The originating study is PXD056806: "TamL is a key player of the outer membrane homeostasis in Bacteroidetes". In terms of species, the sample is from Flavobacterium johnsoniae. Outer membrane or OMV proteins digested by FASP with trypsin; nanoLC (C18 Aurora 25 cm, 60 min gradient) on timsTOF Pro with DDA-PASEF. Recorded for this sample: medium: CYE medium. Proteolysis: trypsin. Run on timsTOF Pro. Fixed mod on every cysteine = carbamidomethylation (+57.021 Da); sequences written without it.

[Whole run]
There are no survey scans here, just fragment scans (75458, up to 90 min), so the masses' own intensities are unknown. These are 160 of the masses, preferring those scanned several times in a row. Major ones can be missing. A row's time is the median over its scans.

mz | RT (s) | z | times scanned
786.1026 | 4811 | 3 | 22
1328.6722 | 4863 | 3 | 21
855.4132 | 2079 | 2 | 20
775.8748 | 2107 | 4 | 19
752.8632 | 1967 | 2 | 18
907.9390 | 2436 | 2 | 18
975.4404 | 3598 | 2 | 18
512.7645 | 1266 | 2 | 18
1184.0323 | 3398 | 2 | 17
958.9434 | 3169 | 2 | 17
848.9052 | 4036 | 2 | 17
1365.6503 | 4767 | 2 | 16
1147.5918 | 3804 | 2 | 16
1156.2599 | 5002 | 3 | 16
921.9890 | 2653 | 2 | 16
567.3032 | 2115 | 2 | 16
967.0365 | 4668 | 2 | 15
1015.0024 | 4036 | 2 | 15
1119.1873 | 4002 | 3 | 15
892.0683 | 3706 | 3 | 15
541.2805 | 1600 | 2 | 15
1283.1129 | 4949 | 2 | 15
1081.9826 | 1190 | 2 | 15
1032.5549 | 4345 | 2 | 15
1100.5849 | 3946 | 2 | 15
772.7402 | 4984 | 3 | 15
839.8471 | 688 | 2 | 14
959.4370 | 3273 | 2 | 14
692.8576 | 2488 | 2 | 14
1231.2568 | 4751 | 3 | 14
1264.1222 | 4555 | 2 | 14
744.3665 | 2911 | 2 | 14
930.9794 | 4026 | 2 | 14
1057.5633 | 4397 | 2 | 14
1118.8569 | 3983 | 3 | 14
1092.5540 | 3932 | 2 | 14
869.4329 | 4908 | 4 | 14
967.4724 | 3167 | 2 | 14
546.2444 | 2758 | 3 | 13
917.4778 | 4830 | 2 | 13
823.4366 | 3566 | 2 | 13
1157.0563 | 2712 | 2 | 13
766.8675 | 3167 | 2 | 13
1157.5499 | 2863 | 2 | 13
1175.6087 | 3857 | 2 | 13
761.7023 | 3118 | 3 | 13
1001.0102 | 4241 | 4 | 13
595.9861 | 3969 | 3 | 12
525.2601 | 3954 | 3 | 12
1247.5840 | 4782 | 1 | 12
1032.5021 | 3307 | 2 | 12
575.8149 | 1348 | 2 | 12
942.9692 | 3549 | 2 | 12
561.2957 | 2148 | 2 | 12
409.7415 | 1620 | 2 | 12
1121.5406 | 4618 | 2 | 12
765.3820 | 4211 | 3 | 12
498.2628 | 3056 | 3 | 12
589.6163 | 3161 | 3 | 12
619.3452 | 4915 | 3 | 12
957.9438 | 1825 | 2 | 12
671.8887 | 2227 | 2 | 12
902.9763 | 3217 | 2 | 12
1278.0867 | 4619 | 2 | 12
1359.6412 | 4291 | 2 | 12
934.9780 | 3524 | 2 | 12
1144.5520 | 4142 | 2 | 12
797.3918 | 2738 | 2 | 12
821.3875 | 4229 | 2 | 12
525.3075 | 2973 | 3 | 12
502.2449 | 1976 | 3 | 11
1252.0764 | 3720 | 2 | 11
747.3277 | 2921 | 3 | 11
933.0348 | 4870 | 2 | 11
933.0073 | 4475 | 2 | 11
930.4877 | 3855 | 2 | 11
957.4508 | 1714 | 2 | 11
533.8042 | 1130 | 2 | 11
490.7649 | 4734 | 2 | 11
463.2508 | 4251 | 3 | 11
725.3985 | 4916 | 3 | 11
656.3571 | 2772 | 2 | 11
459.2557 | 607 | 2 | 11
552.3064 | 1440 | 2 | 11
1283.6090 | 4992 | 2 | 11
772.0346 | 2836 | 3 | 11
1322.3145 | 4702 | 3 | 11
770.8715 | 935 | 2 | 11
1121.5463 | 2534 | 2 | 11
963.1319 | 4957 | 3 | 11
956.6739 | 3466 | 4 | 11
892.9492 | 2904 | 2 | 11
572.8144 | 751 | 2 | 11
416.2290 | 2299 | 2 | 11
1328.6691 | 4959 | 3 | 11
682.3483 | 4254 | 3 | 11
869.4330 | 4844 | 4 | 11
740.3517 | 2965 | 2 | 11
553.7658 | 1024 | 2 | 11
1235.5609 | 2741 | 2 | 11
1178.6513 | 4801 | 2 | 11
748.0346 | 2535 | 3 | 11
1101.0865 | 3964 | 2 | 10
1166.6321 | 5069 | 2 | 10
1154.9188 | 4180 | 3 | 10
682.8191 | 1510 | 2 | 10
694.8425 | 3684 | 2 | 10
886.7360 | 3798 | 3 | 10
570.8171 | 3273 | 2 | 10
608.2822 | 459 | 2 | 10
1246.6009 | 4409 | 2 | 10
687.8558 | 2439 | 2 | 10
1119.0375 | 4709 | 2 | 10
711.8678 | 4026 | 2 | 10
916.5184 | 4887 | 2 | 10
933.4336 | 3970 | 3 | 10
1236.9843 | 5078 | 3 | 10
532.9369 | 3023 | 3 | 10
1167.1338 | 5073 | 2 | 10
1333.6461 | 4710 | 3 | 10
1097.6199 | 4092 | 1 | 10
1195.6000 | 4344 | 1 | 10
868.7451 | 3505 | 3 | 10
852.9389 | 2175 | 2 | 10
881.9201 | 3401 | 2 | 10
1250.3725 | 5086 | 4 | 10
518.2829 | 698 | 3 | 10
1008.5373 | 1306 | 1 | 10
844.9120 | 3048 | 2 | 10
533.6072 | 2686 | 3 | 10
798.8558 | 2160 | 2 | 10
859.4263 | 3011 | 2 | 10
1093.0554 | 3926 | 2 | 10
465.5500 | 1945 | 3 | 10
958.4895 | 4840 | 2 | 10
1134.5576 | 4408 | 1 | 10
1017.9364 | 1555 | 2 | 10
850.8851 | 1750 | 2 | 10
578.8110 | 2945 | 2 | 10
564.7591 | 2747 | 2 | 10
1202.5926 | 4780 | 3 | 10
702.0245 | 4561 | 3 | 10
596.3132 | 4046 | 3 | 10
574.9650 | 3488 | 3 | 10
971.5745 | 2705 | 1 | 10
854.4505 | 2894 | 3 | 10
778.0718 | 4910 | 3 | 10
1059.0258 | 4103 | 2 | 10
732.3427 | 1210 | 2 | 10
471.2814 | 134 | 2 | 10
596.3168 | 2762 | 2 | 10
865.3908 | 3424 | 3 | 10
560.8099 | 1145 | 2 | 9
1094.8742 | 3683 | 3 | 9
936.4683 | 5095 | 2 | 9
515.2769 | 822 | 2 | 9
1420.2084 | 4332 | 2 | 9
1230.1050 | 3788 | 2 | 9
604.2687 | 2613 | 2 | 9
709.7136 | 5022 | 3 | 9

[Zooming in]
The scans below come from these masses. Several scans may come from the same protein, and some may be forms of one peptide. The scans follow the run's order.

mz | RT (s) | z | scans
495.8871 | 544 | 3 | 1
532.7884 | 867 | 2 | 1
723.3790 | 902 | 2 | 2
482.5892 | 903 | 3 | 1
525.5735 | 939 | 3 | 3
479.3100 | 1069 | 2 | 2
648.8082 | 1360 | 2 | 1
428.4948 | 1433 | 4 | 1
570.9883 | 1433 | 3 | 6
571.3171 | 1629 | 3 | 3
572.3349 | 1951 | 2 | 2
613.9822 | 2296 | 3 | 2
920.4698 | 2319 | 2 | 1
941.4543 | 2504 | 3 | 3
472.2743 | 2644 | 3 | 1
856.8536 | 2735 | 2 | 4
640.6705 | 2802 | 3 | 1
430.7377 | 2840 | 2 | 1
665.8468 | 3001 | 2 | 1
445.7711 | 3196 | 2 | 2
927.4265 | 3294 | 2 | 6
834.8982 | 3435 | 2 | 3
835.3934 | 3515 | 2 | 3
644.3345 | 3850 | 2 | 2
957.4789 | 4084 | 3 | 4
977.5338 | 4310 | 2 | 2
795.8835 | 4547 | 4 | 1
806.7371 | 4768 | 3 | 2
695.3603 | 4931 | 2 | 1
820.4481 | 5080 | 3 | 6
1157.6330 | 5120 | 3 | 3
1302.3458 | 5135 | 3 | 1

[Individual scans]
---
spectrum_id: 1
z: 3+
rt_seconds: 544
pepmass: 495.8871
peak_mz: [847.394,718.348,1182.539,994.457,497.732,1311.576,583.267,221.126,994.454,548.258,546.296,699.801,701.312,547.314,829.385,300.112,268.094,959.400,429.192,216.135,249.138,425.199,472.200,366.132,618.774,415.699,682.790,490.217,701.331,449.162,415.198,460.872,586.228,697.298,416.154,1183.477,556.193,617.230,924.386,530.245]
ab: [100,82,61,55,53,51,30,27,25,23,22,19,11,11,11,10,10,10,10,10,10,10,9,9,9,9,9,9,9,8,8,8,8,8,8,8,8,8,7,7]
Peptide call: SSESTFEGDNERK (99%)
Source protein: 4Fe-4S ferredoxin, iron-sulfur binding domain protein (Fjoh_1635, A5FJF2)
Assigned peaks:
y7-H2O²⁺: 415.20
p-NH3³⁺: 490.22
y8²⁺: 497.73
y4: 546.30
y9²⁺: 548.26
y10-NH3²⁺: 583.27
y12²⁺: 699.80
y6-NH3: 701.31
y6: 718.35
y7-H2O: 829.39
y7: 847.39
y8: 994.46
y10: 1182.54
y11: 1311.58

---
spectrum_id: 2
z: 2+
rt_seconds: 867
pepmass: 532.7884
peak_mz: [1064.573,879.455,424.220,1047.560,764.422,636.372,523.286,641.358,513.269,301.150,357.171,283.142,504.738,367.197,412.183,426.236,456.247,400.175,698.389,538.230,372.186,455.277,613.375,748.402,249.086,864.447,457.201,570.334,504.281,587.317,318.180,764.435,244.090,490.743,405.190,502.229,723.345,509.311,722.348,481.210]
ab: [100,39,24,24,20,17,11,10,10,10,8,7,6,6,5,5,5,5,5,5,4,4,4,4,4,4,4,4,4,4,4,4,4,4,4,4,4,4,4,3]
Peptide call: GKDQLVGYGK (99%)
Source protein: Zinc metalloprotease (SAMN05444388_101779, A0A1M5HB67)
Assigned peaks:
b3-H2O: 283.14
b3: 301.15
y3: 367.20
internal KDQ: 372.19
b4-NH3: 412.18
y4: 424.22
internal DQLV: 456.25
y9²⁺: 504.28
y5: 523.29
y6: 636.37
b6: 641.36
b7: 698.39
y7: 764.44
y8: 879.46
p: 1064.57

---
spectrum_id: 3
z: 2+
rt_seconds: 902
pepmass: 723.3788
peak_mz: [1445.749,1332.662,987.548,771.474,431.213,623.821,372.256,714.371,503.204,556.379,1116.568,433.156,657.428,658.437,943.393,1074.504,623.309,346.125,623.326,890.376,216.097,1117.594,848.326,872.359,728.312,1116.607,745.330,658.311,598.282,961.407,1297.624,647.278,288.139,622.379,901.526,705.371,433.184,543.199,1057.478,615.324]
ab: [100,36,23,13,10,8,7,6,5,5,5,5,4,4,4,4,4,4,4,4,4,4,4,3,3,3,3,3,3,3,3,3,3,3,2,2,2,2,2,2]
Peptide call: ISEESENTALKPK (99%)
Source protein: Zinc metalloprotease (SAMN05444388_101779, A0A1M5HB67)
Assigned peaks:
internal NT: 216.10
internal SEE: 346.13
y3: 372.26
internal SEES: 433.16
y5: 556.38
y11²⁺: 623.33
y6: 657.43
y12-NH3²⁺: 658.31
p-H2O²⁺: 714.37
y7: 771.47
b8-H2O: 872.36
b8: 890.38
b9-H2O: 943.39
b9: 961.41
y9: 987.55
b10-NH3: 1057.48
b10: 1074.50
y10: 1116.61
y12: 1332.66
p: 1445.75

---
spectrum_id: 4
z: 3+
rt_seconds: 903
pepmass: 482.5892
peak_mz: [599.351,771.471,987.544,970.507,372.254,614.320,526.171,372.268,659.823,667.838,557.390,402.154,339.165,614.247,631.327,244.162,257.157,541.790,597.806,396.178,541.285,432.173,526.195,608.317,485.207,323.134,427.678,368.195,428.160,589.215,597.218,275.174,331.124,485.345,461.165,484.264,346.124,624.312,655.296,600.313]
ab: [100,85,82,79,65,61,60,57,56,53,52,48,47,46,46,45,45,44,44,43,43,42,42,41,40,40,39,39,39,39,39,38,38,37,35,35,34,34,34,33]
The same neutral mass as scan 3, at another charge and at about the same time. Recurring here: that scan's y3, y7 and y9.
Peptide call: ISEESENTALKPK (90%)
Source protein: Zinc metalloprotease (SAMN05444388_101779, A0A1M5HB67)
Assigned peaks:
y2: 244.16
internal SEN: 331.12
internal SEE: 346.12
y3: 372.25
internal SENT: 432.17
y4: 485.35
y11-H2O²⁺: 614.32
y7: 771.47
y9-NH3: 970.51
y9: 987.54

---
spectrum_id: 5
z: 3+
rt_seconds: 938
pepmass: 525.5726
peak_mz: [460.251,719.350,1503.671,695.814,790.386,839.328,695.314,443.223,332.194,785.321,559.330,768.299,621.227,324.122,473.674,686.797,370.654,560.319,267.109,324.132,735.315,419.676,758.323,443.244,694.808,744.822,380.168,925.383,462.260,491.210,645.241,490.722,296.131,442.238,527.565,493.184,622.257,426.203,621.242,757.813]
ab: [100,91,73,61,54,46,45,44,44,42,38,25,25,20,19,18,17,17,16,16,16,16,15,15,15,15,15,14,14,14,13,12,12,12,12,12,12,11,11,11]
Peptide call: ANGEHEFACVQGQK (99%)
Source protein: 4Fe-4S ferredoxin, iron-sulfur binding domain protein (Fjoh_1635, A5FJF2)
Assigned peaks:
internal EH: 267.11
internal GEH: 324.13
y3: 332.19
b8-H2O²⁺: 419.68
y4-H2O: 442.24
y4-NH3: 443.22
y4: 460.25
b6-NH3: 621.23
b11²⁺: 622.26
y12-NH3²⁺: 686.80
y12²⁺: 695.31
y12²⁺ 13C: 695.81
y6: 719.35
b7-NH3: 768.30
b7: 785.32
y7: 790.39
b8-NH3: 839.33
y13: 1503.67

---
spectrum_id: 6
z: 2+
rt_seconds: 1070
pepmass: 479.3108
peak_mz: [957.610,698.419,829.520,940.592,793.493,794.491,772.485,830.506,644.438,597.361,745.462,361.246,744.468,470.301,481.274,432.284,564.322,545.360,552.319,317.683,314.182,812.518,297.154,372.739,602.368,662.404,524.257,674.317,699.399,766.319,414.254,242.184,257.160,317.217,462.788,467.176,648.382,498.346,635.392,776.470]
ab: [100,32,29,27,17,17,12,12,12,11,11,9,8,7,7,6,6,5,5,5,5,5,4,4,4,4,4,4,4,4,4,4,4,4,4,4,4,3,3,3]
Peptide call: KGQVLATIK (99%)
Source protein: Membrane fusion protein, cobalt-zinc-cadmium efflux system (SAMN05444388_1217, A0A1M5VXF2)
Assigned peaks:
y2-H2O: 242.18
b3-NH3: 297.15
b3: 314.18
y3: 361.25
y4: 432.28
p-H2O²⁺: 470.30
y5: 545.36
b6: 597.36
y6: 644.44
b7: 698.42
y7: 772.49
b8-H2O: 793.49
b8-NH3: 794.49
y8: 829.52
p: 957.61

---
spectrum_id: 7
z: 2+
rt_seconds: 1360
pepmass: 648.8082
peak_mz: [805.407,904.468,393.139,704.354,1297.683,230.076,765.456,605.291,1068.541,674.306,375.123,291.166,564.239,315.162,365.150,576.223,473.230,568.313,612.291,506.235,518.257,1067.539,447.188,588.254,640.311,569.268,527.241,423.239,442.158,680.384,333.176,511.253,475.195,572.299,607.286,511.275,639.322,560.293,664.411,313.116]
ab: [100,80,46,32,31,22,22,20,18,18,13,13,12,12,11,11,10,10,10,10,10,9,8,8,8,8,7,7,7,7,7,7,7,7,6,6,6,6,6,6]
Peptide call: DNYVTVSNADAK (99%)
Source protein: 4Fe-4S ferredoxin, iron-sulfur binding domain protein (Fjoh_1635, A5FJF2)
Assigned peaks:
b2: 230.08
y3-H2O: 315.16
y3: 333.18
a3: 365.15
b3-H2O: 375.12
b3: 393.14
y5: 518.26
b5-NH3: 576.22
y6-NH3: 588.25
y6: 605.29
b6-H2O: 674.31
y7: 704.35
y8: 805.41
y9: 904.47
y10: 1067.54

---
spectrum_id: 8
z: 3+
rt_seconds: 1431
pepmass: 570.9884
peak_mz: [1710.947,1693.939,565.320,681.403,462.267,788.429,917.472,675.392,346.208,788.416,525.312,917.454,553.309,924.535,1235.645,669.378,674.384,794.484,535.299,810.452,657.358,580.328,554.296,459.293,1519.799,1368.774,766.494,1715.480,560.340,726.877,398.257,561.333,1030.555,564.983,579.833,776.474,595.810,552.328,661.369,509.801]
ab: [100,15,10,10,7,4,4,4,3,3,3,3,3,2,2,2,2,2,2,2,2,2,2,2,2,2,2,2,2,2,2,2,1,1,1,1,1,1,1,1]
Peptide call: EGRPIKIENNTIAGAK (99%)
Source protein: 4Fe-4S ferredoxin, iron-sulfur binding domain protein (Fjoh_1635, A5FJF2)
Assigned peaks:
y4: 346.21
y5: 459.29
b8²⁺: 462.27
a5: 525.31
b5-H2O: 535.30
b5: 553.31
y6: 560.34
p-H2O³⁺: 564.98
p-NH3³⁺: 565.32
y11²⁺: 579.83
y7-NH3: 657.36
y7: 674.38
b6: 681.40
a7: 766.49
b7-H2O: 776.47
y8: 788.43
b7: 794.48
y9: 917.47
y10: 1030.56
b11-NH3: 1235.65
y13: 1368.77
p: 1710.95

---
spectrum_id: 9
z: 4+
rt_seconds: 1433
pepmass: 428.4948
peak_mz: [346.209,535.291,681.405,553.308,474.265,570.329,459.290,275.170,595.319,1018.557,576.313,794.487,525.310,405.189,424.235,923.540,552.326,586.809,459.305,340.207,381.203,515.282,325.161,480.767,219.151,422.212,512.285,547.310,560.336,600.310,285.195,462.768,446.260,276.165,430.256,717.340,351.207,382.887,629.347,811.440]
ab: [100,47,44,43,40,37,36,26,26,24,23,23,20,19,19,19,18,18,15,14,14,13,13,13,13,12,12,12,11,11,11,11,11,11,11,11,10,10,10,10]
The same neutral mass as scan 8, at another charge and at about the same time. The peaks in common include scan 8's b5, b6, b7, y4, y5 and y6.
Peptide call: EGRPIKIENNTIAGAK (99%)
Source protein: 4Fe-4S ferredoxin, iron-sulfur binding domain protein (Fjoh_1635, A5FJF2)
Assigned peaks:
y3: 275.17
b3-H2O: 325.16
y4: 346.21
b4-H2O: 422.21
p-NH3⁴⁺: 424.24
y5: 459.29
a5: 525.31
b5-H2O: 535.29
b5: 553.31
y6: 560.34
b10²⁺: 576.31
b6: 681.41
b7: 794.49
b8: 923.54

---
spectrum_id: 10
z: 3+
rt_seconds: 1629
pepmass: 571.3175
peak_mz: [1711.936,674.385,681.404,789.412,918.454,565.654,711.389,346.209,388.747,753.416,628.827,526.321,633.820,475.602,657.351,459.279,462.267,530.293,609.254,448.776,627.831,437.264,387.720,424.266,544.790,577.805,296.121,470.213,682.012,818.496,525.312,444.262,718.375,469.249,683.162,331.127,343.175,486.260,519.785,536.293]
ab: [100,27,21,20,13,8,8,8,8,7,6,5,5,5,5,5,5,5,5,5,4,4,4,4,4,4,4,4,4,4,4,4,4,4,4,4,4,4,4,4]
Against scan 8, the neutral mass is about 0.99 Da heavier. Recurring here: scan 8's b6, b8²⁺, y4 and y7. Moved by the same mass: scan 8's y8 to 789.41, y9 to 918.45.
Peptide call: EGRPIKIEN(+0.98)NTIAGAK (90%)
Source protein: 4Fe-4S ferredoxin, iron-sulfur binding domain protein (Fjoh_1635, A5FJF2)
Assigned peaks:
internal N(+0.98)NT: 331.13
b3: 343.18
y4: 346.21
b7-H2O²⁺: 388.75
internal GRPI: 424.27
b8²⁺: 462.27
internal KIEN(+0.98): 486.26
b9²⁺: 519.79
y7: 674.39
b6: 681.40
y8: 789.41
y9: 918.45
p: 1711.94

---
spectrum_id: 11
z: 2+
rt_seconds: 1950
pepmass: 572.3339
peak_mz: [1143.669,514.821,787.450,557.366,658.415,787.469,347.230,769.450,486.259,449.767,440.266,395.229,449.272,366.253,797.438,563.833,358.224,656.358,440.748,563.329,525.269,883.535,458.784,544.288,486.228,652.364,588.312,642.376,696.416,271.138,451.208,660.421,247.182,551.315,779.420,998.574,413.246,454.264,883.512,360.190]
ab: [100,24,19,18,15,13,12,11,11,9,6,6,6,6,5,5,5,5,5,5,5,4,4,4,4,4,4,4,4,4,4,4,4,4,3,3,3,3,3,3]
Peptide call: DLKETPITVK (99%)
Source protein: Zinc metalloprotease (SAMN05444388_101779, A0A1M5HB67)
Assigned peaks:
y3: 347.23
b8-H2O²⁺: 440.75
y8-H2O²⁺: 449.27
y8-NH3²⁺: 449.77
b4: 486.26
y9²⁺: 514.82
y5: 557.37
p-H2O²⁺: 563.33
p-H2O²⁺ 13C: 563.83
y6: 658.42
y7-H2O: 769.45
b7-H2O: 779.42
y7: 787.45
b7: 797.44
p: 1143.67

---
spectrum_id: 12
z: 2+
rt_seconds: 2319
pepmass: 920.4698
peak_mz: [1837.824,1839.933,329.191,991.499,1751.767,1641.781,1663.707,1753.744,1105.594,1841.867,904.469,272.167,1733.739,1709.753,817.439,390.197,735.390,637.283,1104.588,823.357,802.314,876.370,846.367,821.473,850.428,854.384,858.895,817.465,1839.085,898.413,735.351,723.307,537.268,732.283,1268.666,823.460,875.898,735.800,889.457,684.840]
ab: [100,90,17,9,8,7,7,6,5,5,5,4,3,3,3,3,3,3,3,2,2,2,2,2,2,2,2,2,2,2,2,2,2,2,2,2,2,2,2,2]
Peptide call: VVGDTTYISSGLKENEK (90%)
Source protein: Membrane fusion protein, cobalt-zinc-cadmium efflux system (SAMN05444388_1217, A0A1M5VXF2)
Assigned peaks:
y3: 390.20
y7: 817.44
y8: 904.47
y9: 991.50
y10: 1104.59
y15: 1641.78
p: 1839.93

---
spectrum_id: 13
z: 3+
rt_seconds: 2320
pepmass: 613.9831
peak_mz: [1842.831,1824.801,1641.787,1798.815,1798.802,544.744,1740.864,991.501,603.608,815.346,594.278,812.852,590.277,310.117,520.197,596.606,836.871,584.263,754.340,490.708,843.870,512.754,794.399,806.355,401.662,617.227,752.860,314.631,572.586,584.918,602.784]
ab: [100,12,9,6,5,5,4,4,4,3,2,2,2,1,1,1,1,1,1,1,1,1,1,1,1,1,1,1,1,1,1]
Peptide call: VVGDTTYISSGLKENEK (60%)
Source protein: Membrane fusion protein, cobalt-zinc-cadmium efflux system (SAMN05444388_1217, A0A1M5VXF2), if the peptide is right
Assigned peaks:
y9: 991.50
y15: 1641.79
y16: 1740.86

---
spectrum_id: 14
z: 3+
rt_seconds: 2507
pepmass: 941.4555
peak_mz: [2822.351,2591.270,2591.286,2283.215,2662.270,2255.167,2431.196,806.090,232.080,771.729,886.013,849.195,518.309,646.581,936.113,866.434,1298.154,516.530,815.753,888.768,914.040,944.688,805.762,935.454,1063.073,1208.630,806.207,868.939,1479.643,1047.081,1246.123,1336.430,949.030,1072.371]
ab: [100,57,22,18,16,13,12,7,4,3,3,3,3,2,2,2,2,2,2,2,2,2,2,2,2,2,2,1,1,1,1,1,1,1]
Peptide call: no peptide assigned

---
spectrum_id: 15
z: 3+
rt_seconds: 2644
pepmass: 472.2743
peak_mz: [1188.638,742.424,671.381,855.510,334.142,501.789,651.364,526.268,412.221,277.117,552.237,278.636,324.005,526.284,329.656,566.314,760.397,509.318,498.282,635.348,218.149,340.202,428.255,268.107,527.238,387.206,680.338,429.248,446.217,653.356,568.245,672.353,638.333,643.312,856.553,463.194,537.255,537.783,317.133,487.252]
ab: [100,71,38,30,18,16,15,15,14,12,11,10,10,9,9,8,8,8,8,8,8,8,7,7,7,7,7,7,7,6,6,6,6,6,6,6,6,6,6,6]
Peptide call: LIGEFIAKNPNAK (99%)
Source protein: 4Fe-4S ferredoxin, iron-sulfur binding domain protein (Fjoh_1635, A5FJF2)
Assigned peaks:
y2: 218.15
internal EF: 277.12
internal GEF: 334.14
y4-NH3: 412.22
y8²⁺: 428.26
y4: 429.25
y9²⁺: 501.79
y5-NH3: 526.27
y10²⁺: 566.31
y12²⁺: 651.36
y6: 671.38
y7: 742.42
y8: 855.51
y11: 1188.64

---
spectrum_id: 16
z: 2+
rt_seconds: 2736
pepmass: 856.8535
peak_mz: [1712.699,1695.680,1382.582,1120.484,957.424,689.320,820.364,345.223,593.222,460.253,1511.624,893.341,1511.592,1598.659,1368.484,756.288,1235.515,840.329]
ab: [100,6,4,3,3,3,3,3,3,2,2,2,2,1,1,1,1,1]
Peptide call: NSEFDYHMNDDLGR (99%)
Source protein: 4Fe-4S ferredoxin, iron-sulfur binding domain protein (Fjoh_1635, A5FJF2)
Assigned peaks:
y3: 345.22
y4: 460.25
b5: 593.22
y6: 689.32
b6: 756.29
y7: 820.36
b7: 893.34
y8: 957.42
y9: 1120.48
y10: 1235.52
b11: 1368.48
y11: 1382.58
y12: 1511.62
y13: 1598.66
p: 1712.70

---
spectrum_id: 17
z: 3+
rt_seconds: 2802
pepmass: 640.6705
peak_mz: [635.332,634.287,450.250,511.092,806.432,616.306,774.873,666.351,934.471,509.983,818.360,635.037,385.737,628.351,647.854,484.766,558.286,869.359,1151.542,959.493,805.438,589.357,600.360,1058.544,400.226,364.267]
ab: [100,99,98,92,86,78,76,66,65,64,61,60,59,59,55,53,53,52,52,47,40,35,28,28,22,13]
Peptide call: RKDSIGLESEDTSELIK (90%)
Source protein: Histidine kinase-, DNA gyrase B-, and HSP90-like ATPase (Fjoh_3010, A5FFI5)
Assigned peaks:
b7²⁺: 385.74
b3: 400.23
b8²⁺: 450.25
b9-H2O²⁺: 484.77
b10²⁺: 558.29
y5: 589.36
y7: 805.44
y8: 934.47

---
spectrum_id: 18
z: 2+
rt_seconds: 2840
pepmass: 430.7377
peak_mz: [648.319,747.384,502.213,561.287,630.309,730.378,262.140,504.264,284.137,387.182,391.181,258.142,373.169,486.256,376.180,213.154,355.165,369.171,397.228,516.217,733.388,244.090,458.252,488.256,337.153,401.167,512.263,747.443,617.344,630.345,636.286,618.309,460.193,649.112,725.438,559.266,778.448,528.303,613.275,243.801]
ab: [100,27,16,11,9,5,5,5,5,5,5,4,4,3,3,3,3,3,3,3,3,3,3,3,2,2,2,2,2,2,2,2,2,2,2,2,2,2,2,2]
Peptide call: LVSGIEDK (99%)
Source protein: 4Fe-4S ferredoxin, iron-sulfur binding domain protein (Fjoh_1635, A5FJF2)
Assigned peaks:
internal SGI: 258.14
y2: 262.14
y3-H2O: 373.17
y3: 391.18
y4-H2O: 486.26
y4: 504.26
y5: 561.29
y6-H2O: 630.31
y6: 648.32
y7: 747.38

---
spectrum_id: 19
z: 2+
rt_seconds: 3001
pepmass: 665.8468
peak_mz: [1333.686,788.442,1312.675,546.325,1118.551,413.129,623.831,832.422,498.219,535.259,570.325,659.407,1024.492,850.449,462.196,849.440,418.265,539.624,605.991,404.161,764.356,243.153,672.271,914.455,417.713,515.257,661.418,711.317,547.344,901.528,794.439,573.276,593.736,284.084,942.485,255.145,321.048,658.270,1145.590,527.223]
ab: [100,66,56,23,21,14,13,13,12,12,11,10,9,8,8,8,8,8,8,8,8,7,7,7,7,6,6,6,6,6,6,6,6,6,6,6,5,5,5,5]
Peptide call: QGDEIEIQASLK (99%)
Source protein: Histidine kinase-, DNA gyrase B-, and HSP90-like ATPase (Fjoh_3010, A5FFI5)
Assigned peaks:
b3-NH3: 284.08
b4-NH3: 413.13
y4: 418.27
y5: 546.33
y6: 659.41
b6: 672.27
y7: 788.44
y8: 901.53
y10: 1145.59

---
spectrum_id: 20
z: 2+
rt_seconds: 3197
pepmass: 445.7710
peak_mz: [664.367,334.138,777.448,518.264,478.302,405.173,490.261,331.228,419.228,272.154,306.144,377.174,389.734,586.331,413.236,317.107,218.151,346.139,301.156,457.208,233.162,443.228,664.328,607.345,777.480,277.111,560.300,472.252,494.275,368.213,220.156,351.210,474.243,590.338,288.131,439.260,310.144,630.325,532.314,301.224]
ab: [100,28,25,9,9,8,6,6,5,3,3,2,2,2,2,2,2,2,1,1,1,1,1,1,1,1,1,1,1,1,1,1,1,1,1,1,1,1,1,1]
Against scan 15, the neutral mass is about 524.27 Da lighter. Recurring here: scan 15's y2. Shifted by that mass: that scan's y8 to 331.23 (y3 here), y11 to 664.37 (y6 here).
Peptide call: LIGEFIAK (99%)
Source protein: 4Fe-4S ferredoxin, iron-sulfur binding domain protein (Fjoh_1635, A5FJF2)
Assigned peaks:
y2: 218.15
y3: 331.23
internal GEF: 334.14
b4: 413.24
y4: 478.30
a5: 532.31
b5: 560.30
y5: 607.35
y6: 664.37
y7: 777.45

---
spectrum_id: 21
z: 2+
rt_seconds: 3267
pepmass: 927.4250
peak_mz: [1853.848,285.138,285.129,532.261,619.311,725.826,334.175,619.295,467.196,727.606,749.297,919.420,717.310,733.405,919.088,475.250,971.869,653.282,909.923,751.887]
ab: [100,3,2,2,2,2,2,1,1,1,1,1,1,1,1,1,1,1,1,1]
Peptide call: HFQFESNMTLSGAAADK (90%)
Source protein: 4Fe-4S ferredoxin, iron-sulfur binding domain protein (Fjoh_1635, A5FJF2)
Assigned peaks:
b2: 285.14
y5: 475.25
y7: 619.31
b11-NH3²⁺: 653.28
b13-NH3²⁺: 717.31
b13²⁺: 725.83
p: 1853.85

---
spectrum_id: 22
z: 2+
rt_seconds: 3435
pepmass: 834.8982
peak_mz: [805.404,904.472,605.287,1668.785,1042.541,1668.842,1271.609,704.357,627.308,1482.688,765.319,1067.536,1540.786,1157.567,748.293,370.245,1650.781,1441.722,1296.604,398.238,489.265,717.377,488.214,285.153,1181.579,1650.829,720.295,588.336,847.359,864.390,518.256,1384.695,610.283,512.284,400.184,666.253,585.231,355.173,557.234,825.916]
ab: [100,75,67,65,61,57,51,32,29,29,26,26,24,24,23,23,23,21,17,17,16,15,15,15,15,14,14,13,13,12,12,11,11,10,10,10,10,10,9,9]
Compared with scan 7, the neutral mass is about 372.18 Da heavier. The peaks in common include scan 7's y5, y6, y7, y8, y9 and y10. Shifted by that mass: scan 7's b3 to 765.32 (b6 here).
Peptide call: VSWDNYVTVSNADAK (99%)
Source protein: 4Fe-4S ferredoxin, iron-sulfur binding domain protein (Fjoh_1635, A5FJF2)
Assigned peaks:
b3-H2O: 355.17
b4: 488.21
y5: 518.26
b5-NH3: 585.23
y6: 605.29
y7: 704.36
b6-NH3: 748.29
b6: 765.32
y8: 805.40
b7-NH3: 847.36
b7: 864.39
y9: 904.47
y10: 1067.54
y11: 1181.58
y12: 1296.60
y13: 1482.69
p: 1668.79
Probably mixed in: GAVGINDPDIEVNVEK (2+, m/z 834.92): b4 285.15, b5 398.24, y4 489.27, b6 512.28, y5 588.34, b7 627.31, y6 717.38, y9 1042.54, y10 1157.57, y11 1271.61, y12 1384.70, y13 1441.72, y14 1540.79

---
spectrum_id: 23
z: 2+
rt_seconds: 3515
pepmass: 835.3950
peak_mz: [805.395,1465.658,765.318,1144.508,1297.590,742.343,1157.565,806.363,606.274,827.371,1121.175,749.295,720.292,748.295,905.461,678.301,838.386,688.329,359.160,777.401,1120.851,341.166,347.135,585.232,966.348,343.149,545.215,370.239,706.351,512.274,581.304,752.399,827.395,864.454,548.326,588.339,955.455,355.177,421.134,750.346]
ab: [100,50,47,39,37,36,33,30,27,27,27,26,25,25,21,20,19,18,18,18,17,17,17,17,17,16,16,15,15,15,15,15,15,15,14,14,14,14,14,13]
Relative to scan 22, the neutral mass is about 0.99 Da heavier. Recurring here: that scan's b6. Moved by the same mass: that scan's y6 to 606.27, y9 to 905.46, y12 to 1297.59.
Peptide call: VSWDNYVTVSN(+0.98)ADAK (55%)
Source protein: 4Fe-4S ferredoxin, iron-sulfur binding domain protein (Fjoh_1635, A5FJF2), if the peptide is right
Assigned peaks:
b3-H2O: 355.18
b5-NH3: 585.23
y6: 606.27
y13²⁺: 742.34
b6-NH3: 748.30
b6: 765.32
y9: 905.46
y12: 1297.59
y13-H2O: 1465.66

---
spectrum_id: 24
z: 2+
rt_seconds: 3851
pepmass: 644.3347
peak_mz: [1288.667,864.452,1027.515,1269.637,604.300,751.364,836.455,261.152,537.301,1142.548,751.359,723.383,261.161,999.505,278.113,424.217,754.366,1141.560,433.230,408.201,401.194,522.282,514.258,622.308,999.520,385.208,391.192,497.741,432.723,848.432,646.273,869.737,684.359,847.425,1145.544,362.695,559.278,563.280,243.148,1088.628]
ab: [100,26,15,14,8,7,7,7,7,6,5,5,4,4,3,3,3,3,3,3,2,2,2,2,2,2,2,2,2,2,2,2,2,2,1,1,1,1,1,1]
Peptide call: RFNWFLYNK (99%)
Source protein: 4Fe-4S ferredoxin, iron-sulfur binding domain protein (Fjoh_1635, A5FJF2)
Assigned peaks:
y2: 261.15
b3-NH3: 401.19
y3: 424.22
b6²⁺: 432.72
b7²⁺: 514.26
y4: 537.30
b4: 604.30
y5: 684.36
b5: 751.36
a6: 836.46
b6-NH3: 847.43
b6-NH3 13C: 848.43
b6: 864.45
a7: 999.52
b7: 1027.52
b8: 1141.56

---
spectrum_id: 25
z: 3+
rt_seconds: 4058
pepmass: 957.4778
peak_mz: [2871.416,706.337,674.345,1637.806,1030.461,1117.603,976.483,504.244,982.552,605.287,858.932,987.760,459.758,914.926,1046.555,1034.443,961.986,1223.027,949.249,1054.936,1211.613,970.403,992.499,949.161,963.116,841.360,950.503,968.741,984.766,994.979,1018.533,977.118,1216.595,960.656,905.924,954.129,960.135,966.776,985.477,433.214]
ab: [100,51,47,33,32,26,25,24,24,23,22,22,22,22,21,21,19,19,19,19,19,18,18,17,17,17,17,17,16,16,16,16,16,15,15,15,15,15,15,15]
Peptide call: KFN(+0.98)LSNEIVANGGLNGSYATITTADGNK (30%); else KFNLSN(+0.98)EIVANGGLNGSYATITTADGNK (25%)
These differ only in where the modification sits.
Source protein: 4Fe-4S ferredoxin, iron-sulfur binding domain protein (Fjoh_1635, A5FJF2), if the peptide is right
Assigned peaks (best match):
y5: 504.24
y6: 605.29
y7: 706.34
b17²⁺: 858.93
b9: 1046.56
b10: 1117.60

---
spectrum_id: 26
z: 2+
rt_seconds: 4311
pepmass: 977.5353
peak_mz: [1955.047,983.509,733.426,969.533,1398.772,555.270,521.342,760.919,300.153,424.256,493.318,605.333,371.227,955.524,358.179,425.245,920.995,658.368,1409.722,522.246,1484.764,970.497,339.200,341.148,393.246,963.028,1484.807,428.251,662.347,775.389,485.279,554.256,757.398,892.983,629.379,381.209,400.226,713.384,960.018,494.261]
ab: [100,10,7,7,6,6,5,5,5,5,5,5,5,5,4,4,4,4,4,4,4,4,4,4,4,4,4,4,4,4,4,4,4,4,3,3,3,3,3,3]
Peptide call: LGIDASVTTLSYPDKVFK (90%)
Source protein: Membrane fusion protein, cobalt-zinc-cadmium efflux system (SAMN05444388_1217, A0A1M5VXF2)
Assigned peaks:
b4-H2O: 381.21
y3: 393.25
y4: 521.34
y6: 733.43
b8: 757.40
y17²⁺: 921.00
y8: 983.51
y13: 1484.81

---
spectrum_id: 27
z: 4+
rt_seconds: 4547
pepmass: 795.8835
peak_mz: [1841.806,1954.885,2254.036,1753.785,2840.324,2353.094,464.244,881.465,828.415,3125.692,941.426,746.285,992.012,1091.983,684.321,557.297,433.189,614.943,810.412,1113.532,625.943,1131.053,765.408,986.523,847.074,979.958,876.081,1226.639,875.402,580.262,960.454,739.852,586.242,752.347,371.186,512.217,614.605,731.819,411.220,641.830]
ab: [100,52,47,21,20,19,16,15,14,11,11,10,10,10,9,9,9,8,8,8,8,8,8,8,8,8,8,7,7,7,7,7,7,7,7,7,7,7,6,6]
Peptide call: LDLSQAEAVADLISSDNEASHHIAMQQMR (90%)
Source protein: tRNA modification GTPase MnmE (mnmE, A5FGE0)
Assigned peaks:
b4-H2O: 411.22
b5: 557.30
y16³⁺: 614.61
y16³⁺ 13C: 614.94
b8-H2O: 810.41
b8: 828.42
y24³⁺: 875.40
y19²⁺: 1091.98
b11: 1113.53
b12: 1226.64
y16: 1841.81
y17: 1954.89
y20: 2254.04
y21: 2353.09

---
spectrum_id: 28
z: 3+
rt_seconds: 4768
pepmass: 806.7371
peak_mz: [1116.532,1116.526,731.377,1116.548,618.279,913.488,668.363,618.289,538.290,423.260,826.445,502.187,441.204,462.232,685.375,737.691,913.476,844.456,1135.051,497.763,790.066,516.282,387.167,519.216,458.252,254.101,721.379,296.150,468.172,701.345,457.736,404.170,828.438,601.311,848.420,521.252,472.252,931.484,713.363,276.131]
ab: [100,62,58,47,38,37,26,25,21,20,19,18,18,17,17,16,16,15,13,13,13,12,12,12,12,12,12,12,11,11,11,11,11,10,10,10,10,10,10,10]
Peptide call: QFQDVLLSVNGTPGNFYDYLK (99%)
Source protein: 4Fe-4S ferredoxin, iron-sulfur binding domain protein (Fjoh_1635, A5FJF2)
Assigned peaks:
b2: 276.13
b3-NH3: 387.17
y3: 423.26
b4-NH3: 502.19
b4: 519.22
y4-NH3: 521.25
y4: 538.29
b5: 618.29
y5: 701.35
b6-H2O: 713.36
b6: 731.38
b7-H2O: 826.45
b7: 844.46
y6: 848.42
b8-H2O: 913.48
b8: 931.48
y9: 1116.53

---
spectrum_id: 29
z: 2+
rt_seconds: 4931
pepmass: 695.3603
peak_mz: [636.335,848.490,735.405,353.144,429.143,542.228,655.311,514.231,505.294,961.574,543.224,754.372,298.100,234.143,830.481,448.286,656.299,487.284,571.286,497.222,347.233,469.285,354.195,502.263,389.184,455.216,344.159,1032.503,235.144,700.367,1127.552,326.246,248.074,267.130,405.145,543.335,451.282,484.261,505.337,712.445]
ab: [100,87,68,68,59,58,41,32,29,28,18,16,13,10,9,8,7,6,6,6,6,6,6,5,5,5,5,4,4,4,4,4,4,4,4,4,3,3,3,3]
Peptide call: (-17.03)-QADMLLVMGTISK (99%)
Source protein: NADH-quinone oxidoreductase subunit B (nuoB, A5FKI9)
Assigned peaks:
y2: 234.14
b3: 298.10
y3: 347.23
internal VMGT: 389.18
b4: 429.14
y5-H2O: 487.28
y5: 505.29
a5: 514.23
b5: 542.23
y6: 636.34
b6: 655.31
y7: 735.41
b7: 754.37
y8-H2O: 830.48
y8: 848.49
y9: 961.57

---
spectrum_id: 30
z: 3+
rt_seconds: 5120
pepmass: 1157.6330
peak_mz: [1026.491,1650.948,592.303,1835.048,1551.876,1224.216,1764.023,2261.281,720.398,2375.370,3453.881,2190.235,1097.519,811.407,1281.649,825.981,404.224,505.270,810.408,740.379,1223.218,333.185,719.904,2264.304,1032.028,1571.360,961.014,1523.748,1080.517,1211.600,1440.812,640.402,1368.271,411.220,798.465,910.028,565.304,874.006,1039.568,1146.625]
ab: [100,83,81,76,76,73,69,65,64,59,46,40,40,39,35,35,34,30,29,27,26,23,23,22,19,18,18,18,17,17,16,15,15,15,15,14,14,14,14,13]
Peptide call: GILVSGIEDKNAQLLVLAINQALASEAFSTAGTR (90%)
Source protein: 4Fe-4S ferredoxin, iron-sulfur binding domain protein (Fjoh_1635, A5FJF2)
Assigned peaks:
y3: 333.19
y4: 404.22
y5: 505.27
y6: 592.30
b7: 640.40
b14²⁺: 719.90
y8: 810.41
b16²⁺: 825.98
b17-NH3²⁺: 874.01
y10: 1026.49
y11: 1097.52
b24²⁺: 1223.22
y13: 1281.65
y15: 1523.75
b15: 1551.88
b16: 1650.95
b17: 1764.02
b18: 1835.05
b21: 2190.24
b22: 2261.28

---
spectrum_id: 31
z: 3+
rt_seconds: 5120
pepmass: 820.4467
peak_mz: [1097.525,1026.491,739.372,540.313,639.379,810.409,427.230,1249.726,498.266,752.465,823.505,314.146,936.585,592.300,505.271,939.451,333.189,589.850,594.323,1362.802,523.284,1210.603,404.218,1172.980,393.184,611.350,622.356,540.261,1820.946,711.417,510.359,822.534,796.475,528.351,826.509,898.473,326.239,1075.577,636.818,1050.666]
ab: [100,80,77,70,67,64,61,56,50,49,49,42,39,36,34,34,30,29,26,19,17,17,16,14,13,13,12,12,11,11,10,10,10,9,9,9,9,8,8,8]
Relative to scan 30, the neutral mass is about 1011.56 Da lighter. The peaks in common include scan 30's y3, y5, y6, y8, y10 and y11. Shifted by that mass: scan 30's b15 to 540.31 (b5 here), b16 to 639.38 (b6 here), b17 to 752.47 (b7 here), b18 to 823.51 (b8 here), b22 to 1249.73 (b12 here).
Peptide call: NAQLLVLAINQALASEAFSTAGTR (99%)
Source protein: 4Fe-4S ferredoxin, iron-sulfur binding domain protein (Fjoh_1635, A5FJF2)
Assigned peaks:
b3: 314.15
y3: 333.19
b4: 427.23
y5: 505.27
b5-NH3: 523.28
y11-H2O²⁺: 540.26
b5: 540.31
y6: 592.30
b6-NH3: 622.36
b6: 639.38
y7: 739.37
b7: 752.47
y8: 810.41
b8: 823.51
b9: 936.59
y9: 939.45
y10: 1026.49
y11: 1097.53
y12: 1210.60
b12: 1249.73
b13: 1362.80
y18: 1820.95

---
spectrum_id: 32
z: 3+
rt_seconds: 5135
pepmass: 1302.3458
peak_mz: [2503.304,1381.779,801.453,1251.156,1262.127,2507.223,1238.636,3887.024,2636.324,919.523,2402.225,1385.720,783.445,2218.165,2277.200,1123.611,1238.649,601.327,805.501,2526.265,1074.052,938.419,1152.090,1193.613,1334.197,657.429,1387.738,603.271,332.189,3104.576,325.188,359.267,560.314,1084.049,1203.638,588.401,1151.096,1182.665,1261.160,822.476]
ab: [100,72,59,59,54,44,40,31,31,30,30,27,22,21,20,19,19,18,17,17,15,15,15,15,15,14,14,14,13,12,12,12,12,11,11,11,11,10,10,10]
Peptide call: SIPYVLQPEQIIPGVADYYATTVFDGFDFANLLVK via the M+1 peak (90%)
Source protein: 4Fe-4S ferredoxin, iron-sulfur binding domain protein (Fjoh_1635, A5FJF2)
Assigned peaks:
internal PGVA: 325.19
y3: 359.27
b5: 560.31
y6: 657.43
b7-H2O: 783.45
b7: 801.45
y8: 919.52
y10: 1123.61
y11: 1238.64
y23²⁺: 1262.13
b12: 1381.78
y12: 1385.72
b20: 2218.17
b22-H2O: 2402.23
y24: 2636.32

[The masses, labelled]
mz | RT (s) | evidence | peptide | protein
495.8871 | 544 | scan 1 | SSESTFEGDNERK | 4Fe-4S ferredoxin, iron-sulfur binding domain protein (A5FJF2)
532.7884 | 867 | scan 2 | GKDQLVGYGK | Zinc metalloprotease (A0A1M5HB67)
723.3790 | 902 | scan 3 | ISEESENTALKPK | Zinc metalloprotease (A0A1M5HB67)
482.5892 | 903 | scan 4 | ISEESENTALKPK | Zinc metalloprotease (A0A1M5HB67)
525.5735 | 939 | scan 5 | ANGEHEFACVQGQK | 4Fe-4S ferredoxin, iron-sulfur binding domain protein (A5FJF2)
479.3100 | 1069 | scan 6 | KGQVLATIK | Membrane fusion protein, cobalt-zinc-cadmium efflux system (A0A1M5VXF2)
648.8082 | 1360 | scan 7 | DNYVTVSNADAK | 4Fe-4S ferredoxin, iron-sulfur binding domain protein (A5FJF2)
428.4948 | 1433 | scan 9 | EGRPIKIENNTIAGAK | 4Fe-4S ferredoxin, iron-sulfur binding domain protein (A5FJF2)
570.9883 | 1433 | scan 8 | EGRPIKIENNTIAGAK | 4Fe-4S ferredoxin, iron-sulfur binding domain protein (A5FJF2)
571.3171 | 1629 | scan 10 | EGRPIKIEN(+0.98)NTIAGAK | 4Fe-4S ferredoxin, iron-sulfur binding domain protein (A5FJF2)
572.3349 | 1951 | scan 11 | DLKETPITVK | Zinc metalloprotease (A0A1M5HB67)
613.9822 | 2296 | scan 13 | VVGDTTYISSGLKENEK (uncertain) | Membrane fusion protein, cobalt-zinc-cadmium efflux system (A0A1M5VXF2), if the peptide is right
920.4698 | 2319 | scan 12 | VVGDTTYISSGLKENEK | Membrane fusion protein, cobalt-zinc-cadmium efflux system (A0A1M5VXF2)
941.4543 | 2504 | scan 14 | unknown | -
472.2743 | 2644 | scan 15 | LIGEFIAKNPNAK | 4Fe-4S ferredoxin, iron-sulfur binding domain protein (A5FJF2)
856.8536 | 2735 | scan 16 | NSEFDYHMNDDLGR | 4Fe-4S ferredoxin, iron-sulfur binding domain protein (A5FJF2)
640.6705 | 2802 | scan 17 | RKDSIGLESEDTSELIK | Histidine kinase-, DNA gyrase B-, and HSP90-like ATPase (A5FFI5)
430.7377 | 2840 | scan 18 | LVSGIEDK | 4Fe-4S ferredoxin, iron-sulfur binding domain protein (A5FJF2)
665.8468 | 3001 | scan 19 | QGDEIEIQASLK | Histidine kinase-, DNA gyrase B-, and HSP90-like ATPase (A5FFI5)
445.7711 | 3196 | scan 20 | LIGEFIAK | 4Fe-4S ferredoxin, iron-sulfur binding domain protein (A5FJF2)
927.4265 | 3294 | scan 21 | HFQFESNMTLSGAAADK | 4Fe-4S ferredoxin, iron-sulfur binding domain protein (A5FJF2)
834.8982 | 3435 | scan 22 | VSWDNYVTVSNADAK | 4Fe-4S ferredoxin, iron-sulfur binding domain protein (A5FJF2)
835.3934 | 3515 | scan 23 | VSWDNYVTVSN(+0.98)ADAK (uncertain) | 4Fe-4S ferredoxin, iron-sulfur binding domain protein (A5FJF2), if the peptide is right
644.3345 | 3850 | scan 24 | RFNWFLYNK | 4Fe-4S ferredoxin, iron-sulfur binding domain protein (A5FJF2)
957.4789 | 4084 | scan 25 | KFN(+0.98)LSNEIVANGGLNGSYATITTADGNK (only a guess) | 4Fe-4S ferredoxin, iron-sulfur binding domain protein (A5FJF2), if the peptide is right
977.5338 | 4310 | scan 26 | LGIDASVTTLSYPDKVFK | Membrane fusion protein, cobalt-zinc-cadmium efflux system (A0A1M5VXF2)
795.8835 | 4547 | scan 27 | LDLSQAEAVADLISSDNEASHHIAMQQMR | mnmE
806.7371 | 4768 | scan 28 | QFQDVLLSVNGTPGNFYDYLK | 4Fe-4S ferredoxin, iron-sulfur binding domain protein (A5FJF2)
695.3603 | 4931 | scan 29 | (-17.03)-QADMLLVMGTISK | nuoB
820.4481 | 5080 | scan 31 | NAQLLVLAINQALASEAFSTAGTR | 4Fe-4S ferredoxin, iron-sulfur binding domain protein (A5FJF2)
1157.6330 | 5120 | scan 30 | GILVSGIEDKNAQLLVLAINQALASEAFSTAGTR | 4Fe-4S ferredoxin, iron-sulfur binding domain protein (A5FJF2)
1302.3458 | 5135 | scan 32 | SIPYVLQPEQIIPGVADYYATTVFDGFDFANLLVK via the M+1 peak | 4Fe-4S ferredoxin, iron-sulfur binding domain protein (A5FJF2)

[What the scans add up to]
- Scans 1, 5, 7, 8, 9, 10, 15, 16, 18, 20, 21, 22, 24, 28, 30, 31 and 32: 15 peptides of 4Fe-4S ferredoxin, iron-sulfur binding domain protein (Fjoh_1635, A5FJF2). These scans cover residues 77-111, 114-129, 197-209, 279-295, 346-379, 483-503, 585-599, 684-697, 803-815 and 895-917 of its 1019 residues. Scans 23 and 25 may belong here too.
- Scans 2, 3, 4 and 11: 3 peptides of Zinc metalloprotease (SAMN05444388_101779, A0A1M5HB67). These scans cover residues 226-238, 274-283 and 328-337 of its 447 residues.
- Scans 6, 12 and 26: 3 peptides of Membrane fusion protein, cobalt-zinc-cadmium efflux system (SAMN05444388_1217, A0A1M5VXF2). These scans cover residues 93-101, 229-246 and 330-346 of its 361 residues. Scan 13 may belong here too.
- Scans 17 and 19: 2 peptides of Histidine kinase-, DNA gyrase B-, and HSP90-like ATPase (Fjoh_3010, A5FFI5). These scans cover residues 449-465 and 612-623 of its 793 residues.